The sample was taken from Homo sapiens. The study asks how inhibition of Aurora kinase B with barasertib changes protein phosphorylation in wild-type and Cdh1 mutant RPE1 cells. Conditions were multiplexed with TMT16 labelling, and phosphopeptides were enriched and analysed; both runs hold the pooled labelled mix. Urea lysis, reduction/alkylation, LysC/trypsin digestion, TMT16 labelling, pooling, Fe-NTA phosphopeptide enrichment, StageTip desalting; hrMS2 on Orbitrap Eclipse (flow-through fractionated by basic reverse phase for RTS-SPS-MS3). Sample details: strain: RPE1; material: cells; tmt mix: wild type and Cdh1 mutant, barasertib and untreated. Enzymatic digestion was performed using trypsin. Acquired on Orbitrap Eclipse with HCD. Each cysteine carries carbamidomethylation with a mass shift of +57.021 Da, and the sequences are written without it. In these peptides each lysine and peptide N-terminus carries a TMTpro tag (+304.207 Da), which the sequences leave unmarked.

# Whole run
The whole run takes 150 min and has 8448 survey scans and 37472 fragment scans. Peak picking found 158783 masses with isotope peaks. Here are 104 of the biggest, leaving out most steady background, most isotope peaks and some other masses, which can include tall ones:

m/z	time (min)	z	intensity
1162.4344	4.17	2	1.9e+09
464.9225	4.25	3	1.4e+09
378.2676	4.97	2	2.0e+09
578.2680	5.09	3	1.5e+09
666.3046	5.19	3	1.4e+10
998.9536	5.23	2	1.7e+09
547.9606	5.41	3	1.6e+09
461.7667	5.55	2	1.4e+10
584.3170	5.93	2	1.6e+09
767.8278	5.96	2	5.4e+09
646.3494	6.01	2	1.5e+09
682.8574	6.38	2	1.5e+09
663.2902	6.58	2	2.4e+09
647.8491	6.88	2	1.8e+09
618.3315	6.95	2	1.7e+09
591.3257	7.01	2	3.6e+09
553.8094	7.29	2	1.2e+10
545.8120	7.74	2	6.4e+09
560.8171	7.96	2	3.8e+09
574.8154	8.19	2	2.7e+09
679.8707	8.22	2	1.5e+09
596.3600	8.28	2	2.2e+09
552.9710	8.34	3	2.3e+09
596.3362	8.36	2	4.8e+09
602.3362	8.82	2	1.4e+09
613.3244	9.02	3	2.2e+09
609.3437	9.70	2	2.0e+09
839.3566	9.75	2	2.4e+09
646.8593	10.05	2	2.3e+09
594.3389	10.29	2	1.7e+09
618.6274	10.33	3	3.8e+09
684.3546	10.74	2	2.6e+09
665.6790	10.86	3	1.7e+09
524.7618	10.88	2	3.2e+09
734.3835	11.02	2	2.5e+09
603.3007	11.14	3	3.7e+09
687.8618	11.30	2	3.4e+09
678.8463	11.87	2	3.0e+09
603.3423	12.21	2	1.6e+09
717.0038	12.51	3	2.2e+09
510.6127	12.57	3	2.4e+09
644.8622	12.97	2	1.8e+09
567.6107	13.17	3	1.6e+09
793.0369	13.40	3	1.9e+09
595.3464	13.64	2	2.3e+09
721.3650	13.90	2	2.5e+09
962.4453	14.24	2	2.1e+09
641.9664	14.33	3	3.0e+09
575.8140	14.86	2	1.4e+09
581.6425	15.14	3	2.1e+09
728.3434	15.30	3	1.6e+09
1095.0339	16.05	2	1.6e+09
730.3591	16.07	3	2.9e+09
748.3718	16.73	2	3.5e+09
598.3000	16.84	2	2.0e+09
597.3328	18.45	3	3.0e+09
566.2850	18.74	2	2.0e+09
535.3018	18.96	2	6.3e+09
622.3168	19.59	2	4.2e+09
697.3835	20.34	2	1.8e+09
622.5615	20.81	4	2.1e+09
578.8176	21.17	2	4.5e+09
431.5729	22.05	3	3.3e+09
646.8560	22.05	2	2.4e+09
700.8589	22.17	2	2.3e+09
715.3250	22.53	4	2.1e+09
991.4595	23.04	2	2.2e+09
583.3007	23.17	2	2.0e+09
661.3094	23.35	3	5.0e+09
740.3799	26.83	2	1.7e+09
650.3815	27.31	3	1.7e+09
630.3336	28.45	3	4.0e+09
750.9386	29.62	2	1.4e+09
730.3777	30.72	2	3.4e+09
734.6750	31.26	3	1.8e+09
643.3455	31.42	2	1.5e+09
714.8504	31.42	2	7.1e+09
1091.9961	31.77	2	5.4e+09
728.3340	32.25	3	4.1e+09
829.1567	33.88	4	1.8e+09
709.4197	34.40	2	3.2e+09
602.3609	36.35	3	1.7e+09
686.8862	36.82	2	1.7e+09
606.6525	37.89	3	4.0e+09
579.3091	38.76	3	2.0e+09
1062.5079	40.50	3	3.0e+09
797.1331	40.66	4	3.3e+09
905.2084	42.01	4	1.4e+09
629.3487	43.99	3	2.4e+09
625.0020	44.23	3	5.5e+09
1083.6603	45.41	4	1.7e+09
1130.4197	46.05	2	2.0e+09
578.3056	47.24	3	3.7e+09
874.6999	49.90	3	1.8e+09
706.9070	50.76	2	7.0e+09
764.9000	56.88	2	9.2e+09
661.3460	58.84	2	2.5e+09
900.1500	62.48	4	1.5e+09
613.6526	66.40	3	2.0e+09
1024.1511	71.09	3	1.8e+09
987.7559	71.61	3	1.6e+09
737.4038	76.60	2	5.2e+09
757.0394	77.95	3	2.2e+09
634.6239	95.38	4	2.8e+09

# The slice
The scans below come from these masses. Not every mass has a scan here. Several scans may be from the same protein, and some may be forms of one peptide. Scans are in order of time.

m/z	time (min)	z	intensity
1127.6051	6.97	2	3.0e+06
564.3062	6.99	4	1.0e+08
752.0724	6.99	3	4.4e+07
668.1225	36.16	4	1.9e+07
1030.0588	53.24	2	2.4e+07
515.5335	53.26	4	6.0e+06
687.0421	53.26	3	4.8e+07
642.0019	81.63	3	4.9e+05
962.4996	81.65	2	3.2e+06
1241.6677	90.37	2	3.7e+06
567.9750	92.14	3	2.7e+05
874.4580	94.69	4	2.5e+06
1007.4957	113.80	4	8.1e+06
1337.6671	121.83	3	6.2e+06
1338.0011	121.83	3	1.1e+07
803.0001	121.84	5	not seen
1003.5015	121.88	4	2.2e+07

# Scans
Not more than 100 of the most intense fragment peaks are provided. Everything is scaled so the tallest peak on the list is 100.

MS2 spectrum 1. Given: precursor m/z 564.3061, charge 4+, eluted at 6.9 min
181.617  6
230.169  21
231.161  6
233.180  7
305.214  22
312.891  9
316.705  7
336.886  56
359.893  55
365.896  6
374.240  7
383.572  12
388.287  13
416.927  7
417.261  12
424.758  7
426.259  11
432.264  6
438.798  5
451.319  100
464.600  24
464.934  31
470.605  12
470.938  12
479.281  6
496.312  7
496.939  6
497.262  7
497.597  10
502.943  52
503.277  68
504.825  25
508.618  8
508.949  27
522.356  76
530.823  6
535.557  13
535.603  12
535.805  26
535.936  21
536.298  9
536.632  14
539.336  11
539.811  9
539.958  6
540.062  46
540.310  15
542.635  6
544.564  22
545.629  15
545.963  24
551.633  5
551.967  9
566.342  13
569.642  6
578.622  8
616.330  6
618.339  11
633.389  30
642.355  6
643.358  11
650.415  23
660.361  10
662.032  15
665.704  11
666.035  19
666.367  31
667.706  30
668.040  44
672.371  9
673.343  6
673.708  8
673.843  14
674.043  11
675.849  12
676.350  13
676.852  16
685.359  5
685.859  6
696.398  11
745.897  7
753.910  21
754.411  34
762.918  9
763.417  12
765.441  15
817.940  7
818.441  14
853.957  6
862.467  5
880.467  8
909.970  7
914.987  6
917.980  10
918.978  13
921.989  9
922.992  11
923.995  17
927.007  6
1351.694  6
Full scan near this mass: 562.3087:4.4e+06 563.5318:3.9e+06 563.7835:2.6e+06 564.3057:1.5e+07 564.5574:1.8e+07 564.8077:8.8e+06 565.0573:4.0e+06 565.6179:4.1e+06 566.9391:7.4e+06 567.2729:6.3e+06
Sequence: RKDS(ph)AQDDQAK (confidence 0.99)
Peak identities: 451.32 y1 | 522.36 y2 | 336.89 b3+++ | 754.41 b8-H3PO4++ isotope | 633.39 y3-NH3 | 504.83 b3++ | 650.42 y3 | 305.21 intact tag | 753.91 b8-H3PO4++ | 535.94 b8+++ isotope | 765.44 y4 | 535.60 b8+++ | 539.34 b4-H3PO4++ | 696.40 b7-H3PO4++ | 497.60 b7+++ isotope | 539.81 precursor-H3PO4++++ | 880.47 y5 | 497.26 b7+++ | 496.31 b3-NH3++ | 817.94 b9-H3PO4++ | 231.16 b1++ | 438.80 b2-NH3++

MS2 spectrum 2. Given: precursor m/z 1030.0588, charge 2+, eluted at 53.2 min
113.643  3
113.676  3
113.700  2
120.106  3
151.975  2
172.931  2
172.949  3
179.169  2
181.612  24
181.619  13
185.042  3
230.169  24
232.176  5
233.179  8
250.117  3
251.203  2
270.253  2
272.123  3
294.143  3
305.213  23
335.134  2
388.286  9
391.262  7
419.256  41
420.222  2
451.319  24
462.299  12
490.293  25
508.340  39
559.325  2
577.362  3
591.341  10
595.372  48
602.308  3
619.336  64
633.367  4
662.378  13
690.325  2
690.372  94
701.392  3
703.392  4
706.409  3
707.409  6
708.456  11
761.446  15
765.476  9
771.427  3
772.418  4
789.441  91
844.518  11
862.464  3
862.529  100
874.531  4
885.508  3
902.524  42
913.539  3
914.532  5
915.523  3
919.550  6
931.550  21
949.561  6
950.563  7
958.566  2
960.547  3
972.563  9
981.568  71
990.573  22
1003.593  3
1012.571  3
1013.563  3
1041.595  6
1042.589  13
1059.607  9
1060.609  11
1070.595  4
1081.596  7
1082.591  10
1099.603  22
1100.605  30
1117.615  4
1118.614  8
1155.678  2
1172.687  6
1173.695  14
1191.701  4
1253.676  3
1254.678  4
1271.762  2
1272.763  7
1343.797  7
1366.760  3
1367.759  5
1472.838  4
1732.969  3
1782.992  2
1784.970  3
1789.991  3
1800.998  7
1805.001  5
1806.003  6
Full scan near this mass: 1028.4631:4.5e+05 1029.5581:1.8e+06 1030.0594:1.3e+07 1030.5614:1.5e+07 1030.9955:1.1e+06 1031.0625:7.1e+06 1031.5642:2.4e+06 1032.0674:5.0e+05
Sequence: NAEAVLQS(ph)PGLSGK (confidence 0.99)
Peak identities: 862.53 y6 | 690.37 b4 | 789.44 b5 | 619.34 b3 | 595.37 y3 | 902.52 b6 | 419.26 b1 | 508.34 y2 | 1100.61 b8-H3PO4 isotope | 490.29 b2 | 451.32 y1 | 305.21 intact tag | 1099.60 b8-H3PO4 | 931.55 y7-H3PO4 | 761.45 a5 | 662.38 a4 | 462.30 a2 | 708.46 y4 | 844.52 y6-H2O | 1060.61 y8-H3PO4 isotope | 591.34 a3 | 765.48 y5 | 1059.61 y8-H3PO4 | 391.26 a1 | 1172.69 y9-H3PO4 | 1367.76 b11-H3PO4 isotope | 772.42 b5-NH3 | 874.53 a6 | 1254.68 b10-H3PO4 isotope | 1366.76 b11-H3PO4 | 1013.56 b7-NH3 | 771.43 b5-H2O | 1012.57 b7-H2O | 1253.68 b10-H3PO4 | 602.31 b3-NH3 | 272.12 internal AEA | 577.36 y3-H2O | 1271.76 y10-H3PO4

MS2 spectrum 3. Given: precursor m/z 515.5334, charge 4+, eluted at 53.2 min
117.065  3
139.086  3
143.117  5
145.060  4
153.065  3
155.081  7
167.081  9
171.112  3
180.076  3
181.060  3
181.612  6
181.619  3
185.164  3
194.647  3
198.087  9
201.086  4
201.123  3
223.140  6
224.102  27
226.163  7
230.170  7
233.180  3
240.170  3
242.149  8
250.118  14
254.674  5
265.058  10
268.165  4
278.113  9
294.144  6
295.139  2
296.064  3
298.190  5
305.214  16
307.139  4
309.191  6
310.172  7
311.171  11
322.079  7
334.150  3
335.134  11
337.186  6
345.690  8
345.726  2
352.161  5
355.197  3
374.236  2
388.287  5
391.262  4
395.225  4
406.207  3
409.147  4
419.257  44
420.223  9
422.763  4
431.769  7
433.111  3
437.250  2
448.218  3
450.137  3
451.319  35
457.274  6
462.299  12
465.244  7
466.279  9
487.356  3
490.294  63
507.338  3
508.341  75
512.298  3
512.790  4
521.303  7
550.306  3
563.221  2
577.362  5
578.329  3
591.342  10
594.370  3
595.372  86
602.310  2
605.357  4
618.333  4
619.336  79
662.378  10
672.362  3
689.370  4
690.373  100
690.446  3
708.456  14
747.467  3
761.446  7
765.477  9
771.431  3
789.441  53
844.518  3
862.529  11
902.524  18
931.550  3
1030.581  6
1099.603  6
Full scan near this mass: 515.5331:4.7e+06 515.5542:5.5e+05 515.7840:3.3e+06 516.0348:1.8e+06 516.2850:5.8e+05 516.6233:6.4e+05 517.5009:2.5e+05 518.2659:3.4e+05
Same neutral mass as scan 2, at another charge and at about the same time. The peaks in common include that scan's b5, b6, y1, y2, y3, y4, y5 and y6.
Sequence: NAEAVLQS(ph)PGLSGK (confidence 0.99)
Peak identities: 690.37 b4 | 595.37 y3 | 619.34 b3 | 508.34 y2 | 490.29 b2 | 789.44 b5 | 419.26 b1 | 451.32 y1 | 902.52 b6 | 305.21 intact tag | 708.46 y4 | 462.30 a2 | 862.53 y6 | 265.06 internal S(ph)P | 662.38 a4 | 591.34 a3 | 466.28 y7-H3PO4++ | 765.48 y5 | 242.15 internal LQ | 155.08 internal PG | 226.16 y1++ | 761.45 a5 | 431.77 y6++ | 322.08 internal S(ph)PG | 1030.58 b7 | 1099.60 b8-H3PO4 | 577.36 y3-H2O | 143.12 internal AV-CO | 254.67 y2++ | 298.19 y3++ | 409.15 internal LQS(ph) | 201.09 internal AE | 422.76 y6-H2O++ | 145.06 internal SG | 391.26 a1 | 268.17 internal PGL | 747.47 y5-H2O | 771.43 b5-H2O | 296.06 internal QS(ph) | 117.07 internal SG-CO | 672.36 b4-H2O | 171.11 internal AV | 931.55 y7-H3PO4 | 450.14 internal QS(ph)PG | 844.52 y6-H2O | 201.12 internal LS | 690.45 y4-H2O | 355.20 internal PGLS | 345.73 y4-H2O++ | 374.24 y5-H2O++ | 602.31 b3-NH3

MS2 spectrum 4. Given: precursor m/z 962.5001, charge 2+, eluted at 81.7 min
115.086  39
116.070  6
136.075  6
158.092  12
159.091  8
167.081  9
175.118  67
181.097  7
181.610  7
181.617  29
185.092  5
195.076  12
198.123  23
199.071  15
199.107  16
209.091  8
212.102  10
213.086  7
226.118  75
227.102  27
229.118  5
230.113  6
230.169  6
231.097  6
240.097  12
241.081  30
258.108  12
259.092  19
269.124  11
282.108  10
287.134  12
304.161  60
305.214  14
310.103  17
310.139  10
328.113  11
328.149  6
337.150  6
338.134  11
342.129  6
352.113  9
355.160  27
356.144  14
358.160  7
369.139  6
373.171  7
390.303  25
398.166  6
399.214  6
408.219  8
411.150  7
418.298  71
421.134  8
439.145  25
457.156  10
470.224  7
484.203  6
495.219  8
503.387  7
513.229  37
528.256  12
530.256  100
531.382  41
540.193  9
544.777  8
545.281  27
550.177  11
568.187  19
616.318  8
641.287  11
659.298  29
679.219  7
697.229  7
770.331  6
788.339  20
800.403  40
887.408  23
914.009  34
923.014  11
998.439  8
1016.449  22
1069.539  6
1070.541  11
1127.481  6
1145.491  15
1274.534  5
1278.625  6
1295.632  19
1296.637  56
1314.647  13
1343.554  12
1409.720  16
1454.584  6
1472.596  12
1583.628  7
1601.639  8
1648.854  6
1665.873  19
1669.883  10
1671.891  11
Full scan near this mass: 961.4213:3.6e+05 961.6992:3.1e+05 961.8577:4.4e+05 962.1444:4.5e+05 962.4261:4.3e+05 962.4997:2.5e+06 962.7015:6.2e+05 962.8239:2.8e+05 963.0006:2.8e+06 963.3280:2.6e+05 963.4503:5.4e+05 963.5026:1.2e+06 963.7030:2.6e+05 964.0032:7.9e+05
Sequence: LLPETVS(ph)PSAPSWR (confidence 0.85); LLPET(ph)VSPSAPSWR (confidence 0.15)
Localization is not certain.
Peak identities (first sequence): 418.30 b1 | 175.12 y1 | 531.38 b2 | 800.40 y7 | 545.28 y4 | 390.30 a1 | 1295.63 y12-H3PO4 | 305.21 intact tag | 158.09 y1-NH3 | 528.26 y4-NH3 | 310.14 internal PET-H2O | 159.09 Imm-W | 616.32 y5 | 503.39 a2 | 328.15 internal PET | 484.20 y8++ | 1069.54 y10-H3PO4

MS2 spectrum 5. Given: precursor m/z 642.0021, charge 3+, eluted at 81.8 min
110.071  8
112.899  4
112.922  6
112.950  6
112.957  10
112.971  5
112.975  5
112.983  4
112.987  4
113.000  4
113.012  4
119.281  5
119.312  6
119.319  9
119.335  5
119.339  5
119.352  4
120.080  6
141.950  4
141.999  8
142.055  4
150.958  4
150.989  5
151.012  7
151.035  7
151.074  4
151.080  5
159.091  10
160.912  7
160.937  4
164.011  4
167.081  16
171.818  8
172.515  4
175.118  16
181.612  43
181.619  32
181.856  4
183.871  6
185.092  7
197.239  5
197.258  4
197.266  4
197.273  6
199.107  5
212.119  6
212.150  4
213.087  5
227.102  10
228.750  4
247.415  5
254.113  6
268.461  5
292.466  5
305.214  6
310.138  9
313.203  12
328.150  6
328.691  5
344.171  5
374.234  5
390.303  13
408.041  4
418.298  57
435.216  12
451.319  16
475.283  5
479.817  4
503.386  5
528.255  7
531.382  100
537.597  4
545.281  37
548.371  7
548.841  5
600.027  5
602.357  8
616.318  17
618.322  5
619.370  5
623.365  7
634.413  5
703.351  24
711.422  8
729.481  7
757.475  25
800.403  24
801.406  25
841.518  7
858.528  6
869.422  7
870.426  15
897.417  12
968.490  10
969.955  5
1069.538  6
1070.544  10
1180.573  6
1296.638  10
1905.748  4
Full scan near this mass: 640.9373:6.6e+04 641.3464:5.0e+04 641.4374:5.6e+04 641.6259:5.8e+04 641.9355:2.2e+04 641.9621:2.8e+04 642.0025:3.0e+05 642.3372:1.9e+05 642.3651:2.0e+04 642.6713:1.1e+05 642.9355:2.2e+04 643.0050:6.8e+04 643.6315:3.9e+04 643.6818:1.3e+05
The same neutral mass as scan 4, at another charge and at about the same time. Shared peaks include that scan's b1, b2, y1, y4, y5 and y7.
Sequence: LLPETVS(ph)PSAPSWR (confidence 0.99)
Peak identities: 531.38 b2 | 418.30 b1 | 545.28 y4 | 757.48 b4 | 801.41 y7 isotope | 800.40 y7 | 703.35 y6 | 616.32 y5 | 175.12 y1 | 390.30 a1 | 435.22 y8-H3PO4++ | 159.09 Imm-W | 968.49 y9-H3PO4 | 310.14 internal PET-H2O | 729.48 a4 | 869.42 y8-H3PO4 | 528.26 y4-NH3 | 305.21 intact tag | 1069.54 y10-H3PO4 | 858.53 b5 | 328.15 internal PET | 503.39 a2 | 344.17 y2-NH3

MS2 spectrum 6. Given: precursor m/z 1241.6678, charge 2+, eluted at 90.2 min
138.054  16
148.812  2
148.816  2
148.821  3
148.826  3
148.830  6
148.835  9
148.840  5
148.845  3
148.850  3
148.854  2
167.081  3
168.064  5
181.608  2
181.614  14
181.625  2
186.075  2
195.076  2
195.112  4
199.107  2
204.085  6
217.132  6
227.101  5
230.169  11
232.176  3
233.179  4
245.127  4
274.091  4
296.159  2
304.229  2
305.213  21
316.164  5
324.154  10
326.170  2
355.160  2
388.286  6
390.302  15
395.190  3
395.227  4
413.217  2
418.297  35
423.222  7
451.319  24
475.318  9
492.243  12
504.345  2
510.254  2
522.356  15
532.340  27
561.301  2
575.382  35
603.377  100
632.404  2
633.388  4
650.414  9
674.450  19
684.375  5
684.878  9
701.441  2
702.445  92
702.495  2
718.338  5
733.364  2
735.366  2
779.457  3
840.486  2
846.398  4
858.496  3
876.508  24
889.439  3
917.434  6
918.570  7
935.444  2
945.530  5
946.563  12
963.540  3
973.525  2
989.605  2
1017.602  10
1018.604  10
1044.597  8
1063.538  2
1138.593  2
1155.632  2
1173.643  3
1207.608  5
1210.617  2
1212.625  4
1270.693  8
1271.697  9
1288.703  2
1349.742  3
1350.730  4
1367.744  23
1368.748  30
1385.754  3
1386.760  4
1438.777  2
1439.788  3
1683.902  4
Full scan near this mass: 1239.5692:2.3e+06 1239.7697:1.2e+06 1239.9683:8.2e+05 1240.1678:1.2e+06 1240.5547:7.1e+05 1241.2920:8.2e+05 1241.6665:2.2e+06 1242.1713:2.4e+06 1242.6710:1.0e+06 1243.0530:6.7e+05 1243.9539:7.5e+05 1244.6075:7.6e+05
Sequence: LGGAVPFAPPEVS(ph)PEQAK (confidence 0.99)
Peak identities: 603.38 b4 | 702.45 b5 | 575.38 a4 | 418.30 b1 | 1368.75 y10-H3PO4 isotope | 532.34 b3 | 876.51 y5 | 451.32 y1 | 1367.74 y10-H3PO4 | 305.21 intact tag | 674.45 a5 | 522.36 y2 | 390.30 a1 | 946.56 b7 | 1018.60 b8 isotope | 324.15 internal PPE | 1017.60 b8 | 1271.70 y9-H3PO4 isotope | 475.32 b2 | 650.41 y3 | 684.88 y10-H3PO4++ isotope | 1270.69 y9-H3PO4 | 1044.60 y7-H3PO4 | 423.22 internal PPEV | 918.57 a7 | 217.13 internal PF-CO | 945.53 y6-H3PO4 | 684.38 y10-H3PO4++ | 227.10 internal PE | 316.16 internal PFA | 633.39 y3-NH3 | 245.13 internal PF | 195.11 internal PP | 1173.64 y8-H3PO4 | 395.19 internal APPE | 858.50 y5-H2O | 1439.79 y11-H3PO4 isotope | 779.46 y4 | 326.17 internal PEV | 733.36 y10++ | 632.40 y3-H2O | 199.11 internal PE-CO | 504.35 a3 | 355.16 internal PEQ | 413.22 internal PFAP | 989.61 a8 | 1438.78 y11-H3PO4

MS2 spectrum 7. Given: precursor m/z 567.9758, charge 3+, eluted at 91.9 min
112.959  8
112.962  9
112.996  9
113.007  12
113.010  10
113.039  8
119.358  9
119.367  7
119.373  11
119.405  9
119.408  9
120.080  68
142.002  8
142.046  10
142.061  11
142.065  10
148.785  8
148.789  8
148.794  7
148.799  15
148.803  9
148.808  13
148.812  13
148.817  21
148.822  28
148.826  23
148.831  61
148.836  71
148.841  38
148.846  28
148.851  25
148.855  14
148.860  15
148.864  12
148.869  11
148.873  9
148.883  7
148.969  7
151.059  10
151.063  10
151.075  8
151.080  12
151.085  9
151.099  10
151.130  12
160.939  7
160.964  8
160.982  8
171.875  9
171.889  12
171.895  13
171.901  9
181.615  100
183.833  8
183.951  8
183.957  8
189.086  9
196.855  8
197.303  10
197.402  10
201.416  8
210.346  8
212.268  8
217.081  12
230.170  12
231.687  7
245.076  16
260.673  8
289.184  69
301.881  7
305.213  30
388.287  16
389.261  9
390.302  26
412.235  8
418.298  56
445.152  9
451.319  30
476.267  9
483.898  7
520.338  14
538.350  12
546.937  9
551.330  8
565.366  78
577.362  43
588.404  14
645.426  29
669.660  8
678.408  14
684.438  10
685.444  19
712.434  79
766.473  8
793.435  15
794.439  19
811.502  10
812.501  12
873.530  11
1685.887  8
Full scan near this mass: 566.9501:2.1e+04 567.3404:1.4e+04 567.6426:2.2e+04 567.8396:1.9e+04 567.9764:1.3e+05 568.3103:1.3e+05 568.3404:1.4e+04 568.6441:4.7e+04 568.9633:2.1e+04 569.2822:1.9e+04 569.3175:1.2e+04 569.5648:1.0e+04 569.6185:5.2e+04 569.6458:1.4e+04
Sequence: LFFVDTGS(ph)K (confidence 0.95)
Peak identities: 712.43 b3 | 565.37 b2 | 289.18 y3-H3PO4++ | 120.08 Imm-F | 418.30 b1 | 577.36 y3-H3PO4 | 305.21 intact tag | 451.32 y1 | 390.30 a1 | 793.44 y5-H3PO4 | 520.34 y2-H3PO4 | 678.41 y4-H3PO4 | 684.44 a3 | 811.50 b4 | 260.67 y2-H3PO4++

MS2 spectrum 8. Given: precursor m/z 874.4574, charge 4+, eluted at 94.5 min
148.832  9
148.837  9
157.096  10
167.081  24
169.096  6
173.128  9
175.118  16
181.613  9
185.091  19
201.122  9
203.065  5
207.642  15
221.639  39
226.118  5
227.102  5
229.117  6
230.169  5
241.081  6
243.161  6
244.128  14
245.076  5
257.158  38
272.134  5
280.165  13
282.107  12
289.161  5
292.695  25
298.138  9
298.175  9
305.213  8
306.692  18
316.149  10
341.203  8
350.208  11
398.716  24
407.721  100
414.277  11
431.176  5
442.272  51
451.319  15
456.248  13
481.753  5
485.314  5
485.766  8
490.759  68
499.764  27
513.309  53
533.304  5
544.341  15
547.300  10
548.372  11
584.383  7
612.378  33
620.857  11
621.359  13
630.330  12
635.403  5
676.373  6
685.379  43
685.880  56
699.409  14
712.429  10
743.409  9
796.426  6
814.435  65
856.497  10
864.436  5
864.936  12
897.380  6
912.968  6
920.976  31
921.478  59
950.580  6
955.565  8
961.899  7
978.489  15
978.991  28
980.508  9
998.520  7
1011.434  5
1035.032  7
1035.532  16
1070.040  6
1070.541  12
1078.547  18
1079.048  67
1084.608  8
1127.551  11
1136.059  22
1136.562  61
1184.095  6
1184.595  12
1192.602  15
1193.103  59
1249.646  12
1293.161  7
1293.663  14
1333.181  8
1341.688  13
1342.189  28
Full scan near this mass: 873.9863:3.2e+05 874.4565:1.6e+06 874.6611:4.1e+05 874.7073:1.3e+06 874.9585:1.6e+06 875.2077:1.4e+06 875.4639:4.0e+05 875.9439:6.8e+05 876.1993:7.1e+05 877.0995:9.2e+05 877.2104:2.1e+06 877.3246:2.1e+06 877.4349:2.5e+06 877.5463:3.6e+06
Sequence: HAVSDPSILDSLDLNEDEREVLINNINR (confidence 0.99)
Peak identities: 407.72 b5++ | 490.76 b7-H2O++ | 814.44 b5 | 921.48 y15++ isotope | 685.88 y11++ isotope | 513.31 b2 | 442.27 b1 | 685.38 y11++ | 221.64 b1++ | 257.16 b2++ | 612.38 b3 | 920.98 y15++ | 978.99 y16++ isotope | 499.76 b7++ | 398.72 b5-H2O++ | 167.08 internal PS-H2O | 1136.06 y19++ | 185.09 internal PS | 306.69 b3++ | 1078.55 y18++ | 175.12 y1 | 1035.53 y17++ isotope | 978.49 y16++ | 1192.60 y20++ | 699.41 b4 | 621.36 y10++ isotope | 456.25 b6++ | 280.17 internal PSI-H2O | 1184.60 y20-NH3++ isotope | 1070.54 y18-NH3++ isotope | 630.33 y5 | 620.86 y10++ | 1127.55 y19-NH3++ | 414.28 a1 | 350.21 b4++ | 547.30 b8-H2O++ | 157.10 internal PS-CO | 316.15 internal LDS | 856.50 y7 | 743.41 y6 | 980.51 b7-H2O | 298.18 internal PSI | 173.13 internal SI-CO | 201.12 internal SI | 298.14 internal LDS-H2O | 955.57 y8 | 305.21 intact tag | 1084.61 y9 | 341.20 b4-H2O++ | 998.52 b7 | 1035.03 y17++ | 584.38 a3 | 229.12 internal LD | 796.43 b5-H2O | 676.37 y11-H2O++ | 1184.10 y20-NH3++ | 1070.04 y18-NH3++ | 245.08 internal ED | 289.16 y2 | 864.44 y14++ | 272.13 y2-NH3 | 485.31 a2 | 203.07 internal SD | 431.18 internal DSLD

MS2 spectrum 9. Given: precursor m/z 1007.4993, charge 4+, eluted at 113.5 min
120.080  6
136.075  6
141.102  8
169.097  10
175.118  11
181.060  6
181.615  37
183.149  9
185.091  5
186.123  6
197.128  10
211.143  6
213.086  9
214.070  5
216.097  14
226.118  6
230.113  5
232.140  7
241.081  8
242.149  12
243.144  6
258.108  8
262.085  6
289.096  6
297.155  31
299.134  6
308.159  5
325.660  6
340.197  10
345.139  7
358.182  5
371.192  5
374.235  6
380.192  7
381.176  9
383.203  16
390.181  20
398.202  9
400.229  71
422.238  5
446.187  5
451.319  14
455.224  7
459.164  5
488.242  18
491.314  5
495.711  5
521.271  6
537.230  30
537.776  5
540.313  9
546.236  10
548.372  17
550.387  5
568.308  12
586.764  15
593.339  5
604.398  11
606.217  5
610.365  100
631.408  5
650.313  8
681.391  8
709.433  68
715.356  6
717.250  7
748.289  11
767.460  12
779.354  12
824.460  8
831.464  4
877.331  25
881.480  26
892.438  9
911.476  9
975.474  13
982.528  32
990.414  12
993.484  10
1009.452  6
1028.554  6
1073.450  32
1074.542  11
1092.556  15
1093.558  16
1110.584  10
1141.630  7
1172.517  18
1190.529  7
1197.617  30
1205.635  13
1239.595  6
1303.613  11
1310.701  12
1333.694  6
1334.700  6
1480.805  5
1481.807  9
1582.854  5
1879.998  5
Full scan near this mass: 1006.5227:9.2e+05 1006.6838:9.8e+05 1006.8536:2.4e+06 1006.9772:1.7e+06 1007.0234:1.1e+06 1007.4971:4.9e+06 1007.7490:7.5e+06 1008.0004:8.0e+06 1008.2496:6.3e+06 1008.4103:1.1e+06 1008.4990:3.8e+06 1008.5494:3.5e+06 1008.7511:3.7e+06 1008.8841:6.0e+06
Sequence: S(ph)M(ox)EELTVIQCTSQELPAQTGLLSQTGDVPLPAGR (confidence 0.99)
Peak identities: 610.37 y6 | 400.23 y4 | 709.43 y7 | 1073.45 b6-H2O | 982.53 y10 | 297.16 internal PAQ | 1197.62 y12 | 881.48 y9 | 877.33 b4 | 1172.52 b7-H2O | 1093.56 y11-NH3 | 383.20 y4-NH3 | 1092.56 b7-H3PO4 | 216.10 internal SQ | 1205.64 b8-H3PO4 | 779.35 b4-H3PO4 | 1310.70 y13 | 990.41 b5 | 242.15 internal IQ | 568.31 internal PAQTGL | 175.12 y1 | 1303.61 b8 | 748.29 b3 | 169.10 internal PA | 993.48 b6-H3PO4 | 1110.58 y11 | 197.13 internal VP | 398.20 internal PAQT | 892.44 b5-H3PO4 | 1481.81 y15 isotope | 183.15 internal LP-CO | 824.46 y8 | 141.10 internal PA-CO | 258.11 internal QE | 650.31 b3-H3PO4 | 1190.53 b7 | 455.22 internal PAQTG | 232.14 y2 | 345.14 internal SQE | 211.14 internal LP | 226.12 internal PAG | 1334.70 b9-H3PO4 isotope | 262.09 internal CT | 289.10 internal QC | 521.27 b2-H3PO4 | 1333.69 b9-H3PO4 | 1480.81 y15 | 230.11 internal QT | 371.19 internal QEL | 446.19 internal TSQE | 593.34 y6-NH3

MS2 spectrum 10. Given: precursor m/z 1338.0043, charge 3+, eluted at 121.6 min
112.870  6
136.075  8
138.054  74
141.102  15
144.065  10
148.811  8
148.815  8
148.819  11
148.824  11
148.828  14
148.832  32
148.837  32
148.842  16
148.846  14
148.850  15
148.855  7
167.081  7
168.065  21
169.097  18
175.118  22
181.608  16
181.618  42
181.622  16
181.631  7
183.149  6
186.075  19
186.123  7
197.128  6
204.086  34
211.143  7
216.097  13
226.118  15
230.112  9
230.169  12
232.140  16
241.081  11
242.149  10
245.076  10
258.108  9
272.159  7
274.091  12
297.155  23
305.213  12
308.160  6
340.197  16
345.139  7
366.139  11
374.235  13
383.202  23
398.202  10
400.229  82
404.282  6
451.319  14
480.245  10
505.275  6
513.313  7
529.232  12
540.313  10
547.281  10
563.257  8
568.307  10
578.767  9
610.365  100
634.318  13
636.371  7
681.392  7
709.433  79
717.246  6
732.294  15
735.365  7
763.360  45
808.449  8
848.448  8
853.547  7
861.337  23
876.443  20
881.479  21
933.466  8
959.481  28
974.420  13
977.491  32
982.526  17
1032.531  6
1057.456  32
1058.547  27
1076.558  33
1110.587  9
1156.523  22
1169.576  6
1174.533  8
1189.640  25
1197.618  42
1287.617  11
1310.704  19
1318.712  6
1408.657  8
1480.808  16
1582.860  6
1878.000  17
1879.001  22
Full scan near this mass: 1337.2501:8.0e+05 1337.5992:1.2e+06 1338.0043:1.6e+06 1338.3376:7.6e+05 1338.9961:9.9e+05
Sequence: S(ph)MEELTVIQCTSQELPAQTGLLSQTGDVPLPAGR at M+1 (confidence 0.98)
Peak identities: 610.37 y6 | 400.23 y4 | 709.43 y7 | 763.36 b4-H3PO4 | 1197.62 y12 | 1076.56 b7-H3PO4 | 977.49 b6-H3PO4 | 1057.46 b6-H2O | 1189.64 b8-H3PO4 | 861.34 b4 | 383.20 y4-NH3 | 297.16 internal PAQ | 1156.52 b7-H2O | 175.12 y1 | 1879.00 y19 isotope | 881.48 y9 | 876.44 b5-H3PO4 | 1310.70 y13 | 169.10 internal PA | 982.53 y10 | 1878.00 y19 | 232.14 y2 | 1480.81 y15 | 732.29 b3 | 226.12 internal PAG | 141.10 internal PA-CO | 216.10 internal SQ | 974.42 b5 | 634.32 b3-H3PO4 | 305.21 intact tag | 1287.62 b8 | 242.15 internal IQ | 568.31 internal PAQTGL | 398.20 internal PAQT | 547.28 y11-NH3++ | 1110.59 y11 | 230.11 internal QT | 258.11 internal QE | 1174.53 b7 | 513.31 y5 | 345.14 internal SQE | 211.14 internal LP | 272.16 internal TGL | 505.28 b2-H3PO4 | 183.15 internal LP-CO | 197.13 internal VP

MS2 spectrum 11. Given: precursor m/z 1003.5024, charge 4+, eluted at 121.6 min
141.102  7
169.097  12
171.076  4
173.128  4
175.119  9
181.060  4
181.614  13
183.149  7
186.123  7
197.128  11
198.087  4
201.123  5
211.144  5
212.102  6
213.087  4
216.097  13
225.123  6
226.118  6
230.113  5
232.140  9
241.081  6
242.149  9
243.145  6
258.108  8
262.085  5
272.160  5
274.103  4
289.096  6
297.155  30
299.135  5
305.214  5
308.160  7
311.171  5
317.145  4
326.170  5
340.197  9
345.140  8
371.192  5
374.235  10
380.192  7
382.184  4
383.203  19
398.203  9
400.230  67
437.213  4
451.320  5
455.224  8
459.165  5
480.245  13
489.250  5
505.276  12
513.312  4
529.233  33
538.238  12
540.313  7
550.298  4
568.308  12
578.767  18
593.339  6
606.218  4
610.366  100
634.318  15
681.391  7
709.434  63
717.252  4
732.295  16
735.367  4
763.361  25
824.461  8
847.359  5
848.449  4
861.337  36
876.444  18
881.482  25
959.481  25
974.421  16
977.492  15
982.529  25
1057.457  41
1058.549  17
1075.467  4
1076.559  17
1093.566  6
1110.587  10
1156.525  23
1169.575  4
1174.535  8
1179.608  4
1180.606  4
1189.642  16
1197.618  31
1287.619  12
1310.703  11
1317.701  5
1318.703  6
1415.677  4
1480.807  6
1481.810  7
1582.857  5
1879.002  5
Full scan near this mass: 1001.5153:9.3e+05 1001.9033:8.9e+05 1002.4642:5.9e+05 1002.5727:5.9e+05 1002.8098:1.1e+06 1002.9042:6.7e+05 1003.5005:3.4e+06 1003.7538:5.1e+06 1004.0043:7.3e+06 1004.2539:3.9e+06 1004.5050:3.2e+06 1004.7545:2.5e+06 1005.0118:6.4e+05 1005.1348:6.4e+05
Compared with scan 9, the neutral mass is about 15.99 Da lighter. Recurring here: scan 9's y7, y8, y9, y10, y11, y12, y13 and y15. Moved by the same mass: scan 9's b3 to 732.30, b4 to 861.34, b5 to 974.42, b7 to 1174.54, b8 to 1287.62.
Sequence: S(ph)MEELTVIQCTSQELPAQTGLLSQTGDVPLPAGR (confidence 0.99)
Peak identities: 610.37 y6 | 400.23 y4 | 709.43 y7 | 1057.46 b6-H2O | 861.34 b4 | 1197.62 y12 | 297.16 internal PAQ | 982.53 y10 | 763.36 b4-H3PO4 | 881.48 y9 | 1156.53 b7-H2O | 383.20 y4-NH3 | 876.44 b5-H3PO4 | 1076.56 b7-H3PO4 | 732.30 b3 | 1189.64 b8-H3PO4 | 974.42 b5 | 977.49 b6-H3PO4 | 634.32 b3-H3PO4 | 216.10 internal SQ | 1287.62 b8 | 505.28 b2-H3PO4 | 169.10 internal PA | 568.31 internal PAQTGL | 1310.70 y13 | 197.13 internal VP | 1110.59 y11 | 242.15 internal IQ | 232.14 y2 | 175.12 y1 | 398.20 internal PAQT | 258.11 internal QE | 455.22 internal PAQTG | 824.46 y8 | 1174.54 b7 | 345.14 internal SQE | 141.10 internal PA-CO | 1481.81 y15 isotope | 183.15 internal LP-CO | 593.34 y6-NH3 | 212.10 internal QT-H2O | 226.12 internal PAG | 289.10 internal QC | 1318.70 b9-H3PO4 isotope | 1480.81 y15 | 1093.57 y11-NH3 | 272.16 internal TGL | 211.14 internal LP | 230.11 internal QT | 305.21 intact tag | 1317.70 b9-H3PO4 | 262.09 internal CT | 201.12 internal TV | 371.19 internal QEL | 299.14 internal TSQ-H2O | 198.09 internal SQ-H2O | 513.31 y5 | 1180.61 y12-H2O isotope | 317.15 internal TSQ | 1415.68 b9 | 274.10 internal TGD | 1179.61 y12-H2O | 173.13 internal TV-CO | 1075.47 b6

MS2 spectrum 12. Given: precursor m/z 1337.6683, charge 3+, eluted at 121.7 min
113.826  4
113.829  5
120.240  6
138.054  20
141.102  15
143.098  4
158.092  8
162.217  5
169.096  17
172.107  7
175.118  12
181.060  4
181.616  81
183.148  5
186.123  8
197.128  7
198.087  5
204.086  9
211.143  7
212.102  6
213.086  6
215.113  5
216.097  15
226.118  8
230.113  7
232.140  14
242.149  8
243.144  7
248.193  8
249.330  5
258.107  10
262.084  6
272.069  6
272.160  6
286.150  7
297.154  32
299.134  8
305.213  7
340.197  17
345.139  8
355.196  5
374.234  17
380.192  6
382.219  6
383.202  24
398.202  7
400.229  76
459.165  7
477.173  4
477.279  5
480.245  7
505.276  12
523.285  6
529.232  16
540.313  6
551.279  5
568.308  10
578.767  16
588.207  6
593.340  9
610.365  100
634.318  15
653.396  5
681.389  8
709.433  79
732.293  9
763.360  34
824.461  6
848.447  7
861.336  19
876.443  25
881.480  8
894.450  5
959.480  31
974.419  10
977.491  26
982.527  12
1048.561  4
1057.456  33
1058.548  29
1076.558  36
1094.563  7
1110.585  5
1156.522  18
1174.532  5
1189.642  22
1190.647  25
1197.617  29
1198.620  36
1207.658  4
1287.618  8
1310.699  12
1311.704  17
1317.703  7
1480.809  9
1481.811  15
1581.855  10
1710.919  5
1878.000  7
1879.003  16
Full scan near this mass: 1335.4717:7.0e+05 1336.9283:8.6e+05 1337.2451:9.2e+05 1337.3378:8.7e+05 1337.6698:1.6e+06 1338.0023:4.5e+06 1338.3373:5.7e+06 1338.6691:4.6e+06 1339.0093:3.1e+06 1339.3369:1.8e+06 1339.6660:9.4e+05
The same neutral mass as scan 11, in a different charge state and at about the same time. Shared peaks include scan 11's y7, y8, y9, y10, y11, y12, y13 and y15.
Sequence: S(ph)MEELTVIQCTSQELPAQTGLLSQTGDVPLPAGR (confidence 0.99)
Peak identities: 610.37 y6 | 709.43 y7 | 400.23 y4 | 1076.56 b7-H3PO4 | 1198.62 y12 isotope | 763.36 b4-H3PO4 | 1057.46 b6-H2O | 297.15 internal PAQ | 1197.62 y12 | 977.49 b6-H3PO4 | 1190.65 b8-H3PO4 isotope | 876.44 b5-H3PO4 | 383.20 y4-NH3 | 1189.64 b8-H3PO4 | 861.34 b4 | 1156.52 b7-H2O | 1311.70 y13 isotope | 169.10 internal PA | 1879.00 y19 isotope | 141.10 internal PA-CO | 216.10 internal SQ | 1481.81 y15 isotope | 634.32 b3-H3PO4 | 232.14 y2 | 175.12 y1 | 982.53 y10 | 1310.70 y13 | 505.28 b2-H3PO4 | 258.11 internal QE | 1581.86 y16 | 568.31 internal PAQTGL | 974.42 b5 | 1480.81 y15 | 732.29 b3 | 593.34 y6-NH3 | 881.48 y9 | 1287.62 b8 | 345.14 internal SQE | 242.15 internal IQ | 158.09 y1-NH3 | 226.12 internal PAG | 1878.00 y19 | 1317.70 b9-H3PO4 | 398.20 internal PAQT | 286.15 y3-NH3 | 197.13 internal VP | 211.14 internal LP | 230.11 internal QT | 305.21 intact tag | 824.46 y8 | 262.08 internal CT | 272.16 internal TGL | 382.22 y4-H2O | 212.10 internal QT-H2O | 1110.59 y11 | 215.11 y2-NH3 | 183.15 internal LP-CO | 1174.53 b7 | 198.09 internal SQ-H2O | 477.17 internal QCTS

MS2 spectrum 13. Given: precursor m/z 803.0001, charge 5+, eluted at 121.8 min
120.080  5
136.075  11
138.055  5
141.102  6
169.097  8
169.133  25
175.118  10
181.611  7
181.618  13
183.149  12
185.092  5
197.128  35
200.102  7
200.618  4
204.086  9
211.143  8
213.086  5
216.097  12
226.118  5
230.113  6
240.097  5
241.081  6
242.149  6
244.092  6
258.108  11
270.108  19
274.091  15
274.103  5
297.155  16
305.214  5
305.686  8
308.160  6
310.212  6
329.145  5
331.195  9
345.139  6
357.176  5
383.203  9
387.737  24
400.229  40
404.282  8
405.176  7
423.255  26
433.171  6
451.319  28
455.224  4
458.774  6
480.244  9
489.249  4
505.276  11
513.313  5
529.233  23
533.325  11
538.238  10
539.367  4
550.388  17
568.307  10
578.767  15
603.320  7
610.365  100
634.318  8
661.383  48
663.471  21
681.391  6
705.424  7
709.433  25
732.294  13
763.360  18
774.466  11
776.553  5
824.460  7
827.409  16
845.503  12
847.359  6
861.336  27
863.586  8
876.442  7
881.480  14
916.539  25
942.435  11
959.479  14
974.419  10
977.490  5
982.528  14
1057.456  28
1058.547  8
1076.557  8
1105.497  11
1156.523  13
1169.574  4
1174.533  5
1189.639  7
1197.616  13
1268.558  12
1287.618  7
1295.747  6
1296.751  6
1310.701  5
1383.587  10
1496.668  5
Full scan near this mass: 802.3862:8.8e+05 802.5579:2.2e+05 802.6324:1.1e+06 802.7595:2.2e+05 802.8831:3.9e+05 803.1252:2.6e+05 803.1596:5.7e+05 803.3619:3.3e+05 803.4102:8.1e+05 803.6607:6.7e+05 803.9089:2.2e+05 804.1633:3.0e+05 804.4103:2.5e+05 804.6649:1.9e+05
Same neutral mass as scan 11, in a different charge state and at about the same time. Shared peaks include that scan's y5, y6, y7, y8, y9, y10, y12 and y13.
Sequence: S(ph)MEELTVIQCTSQELPAQTGLLSQTGDVPLPAGR (confidence 0.99)
Peak identities: 610.37 y6 | 400.23 y4 | 1057.46 b6-H2O | 861.34 b4 | 709.43 y7 | 763.36 b4-H3PO4 | 297.16 internal PAQ | 982.53 y10 | 881.48 y9 | 1197.62 y12 | 1156.52 b7-H2O | 732.29 b3 | 505.28 b2-H3PO4 | 175.12 y1 | 974.42 b5 | 568.31 internal PAQTGL | 383.20 y4-NH3 | 1076.56 b7-H3PO4 | 305.69 y6++ | 634.32 b3-H3PO4 | 824.46 y8 | 876.44 b5-H3PO4 | 1189.64 b8-H3PO4 | 1287.62 b8 | 345.14 internal SQE | 310.21 internal VPL | 305.21 intact tag | 274.10 internal TGD | 977.49 b6-H3PO4 | 1310.70 y13 | 226.12 internal PAG | 513.31 y5 | 1174.53 b7 | 455.22 internal PAQTG | 200.62 y4++

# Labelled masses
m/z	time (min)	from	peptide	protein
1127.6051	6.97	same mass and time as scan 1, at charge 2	RKDS(ph)AQDDQAK	FLII
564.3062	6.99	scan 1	RKDS(ph)AQDDQAK	FLII
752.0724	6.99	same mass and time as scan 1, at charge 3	RKDS(ph)AQDDQAK	FLII
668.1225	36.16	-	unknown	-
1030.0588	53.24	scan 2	NAEAVLQS(ph)PGLSGK	FLII
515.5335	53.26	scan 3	NAEAVLQS(ph)PGLSGK	FLII
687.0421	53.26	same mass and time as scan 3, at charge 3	NAEAVLQS(ph)PGLSGK	FLII
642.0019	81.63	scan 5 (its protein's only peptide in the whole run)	LLPETVS(ph)PSAPSWR	CBX6 (rests on one peptide)
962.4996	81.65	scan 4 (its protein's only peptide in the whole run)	LLPETVS(ph)PSAPSWR (site uncertain)	CBX6 (rests on one peptide)
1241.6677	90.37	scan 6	LGGAVPFAPPEVS(ph)PEQAK	Uncharacterized protein FLJ45252 (Q6ZSR9)
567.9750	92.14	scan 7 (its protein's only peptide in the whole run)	LFFVDTGS(ph)K	NOP53 (rests on one peptide)
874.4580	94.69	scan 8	HAVSDPSILDSLDLNEDEREVLINNINR	EIF2S1
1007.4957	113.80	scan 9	S(ph)M(ox)EELTVIQCTSQELPAQTGLLSQTGDVPLPAGR	Uncharacterized protein FLJ45252 (Q6ZSR9)
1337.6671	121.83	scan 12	S(ph)MEELTVIQCTSQELPAQTGLLSQTGDVPLPAGR	Uncharacterized protein FLJ45252 (Q6ZSR9)
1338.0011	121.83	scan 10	S(ph)MEELTVIQCTSQELPAQTGLLSQTGDVPLPAGR at M+1	Uncharacterized protein FLJ45252 (Q6ZSR9)
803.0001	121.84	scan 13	S(ph)MEELTVIQCTSQELPAQTGLLSQTGDVPLPAGR	Uncharacterized protein FLJ45252 (Q6ZSR9)
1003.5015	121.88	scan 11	S(ph)MEELTVIQCTSQELPAQTGLLSQTGDVPLPAGR	Uncharacterized protein FLJ45252 (Q6ZSR9)

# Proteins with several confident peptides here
- Scans 1, 2 and 3: 2 peptides of Protein flightless-1 homolog (FLII, Q13045). These scans cover residues 433-443 and 849-862 of its 1269 residues.
- Scans 6, 9, 10, 11, 12 and 13: 2 peptides of Uncharacterized protein FLJ45252 (Q6ZSR9). These scans cover residues 81-98 and 175-208 of its 355 residues.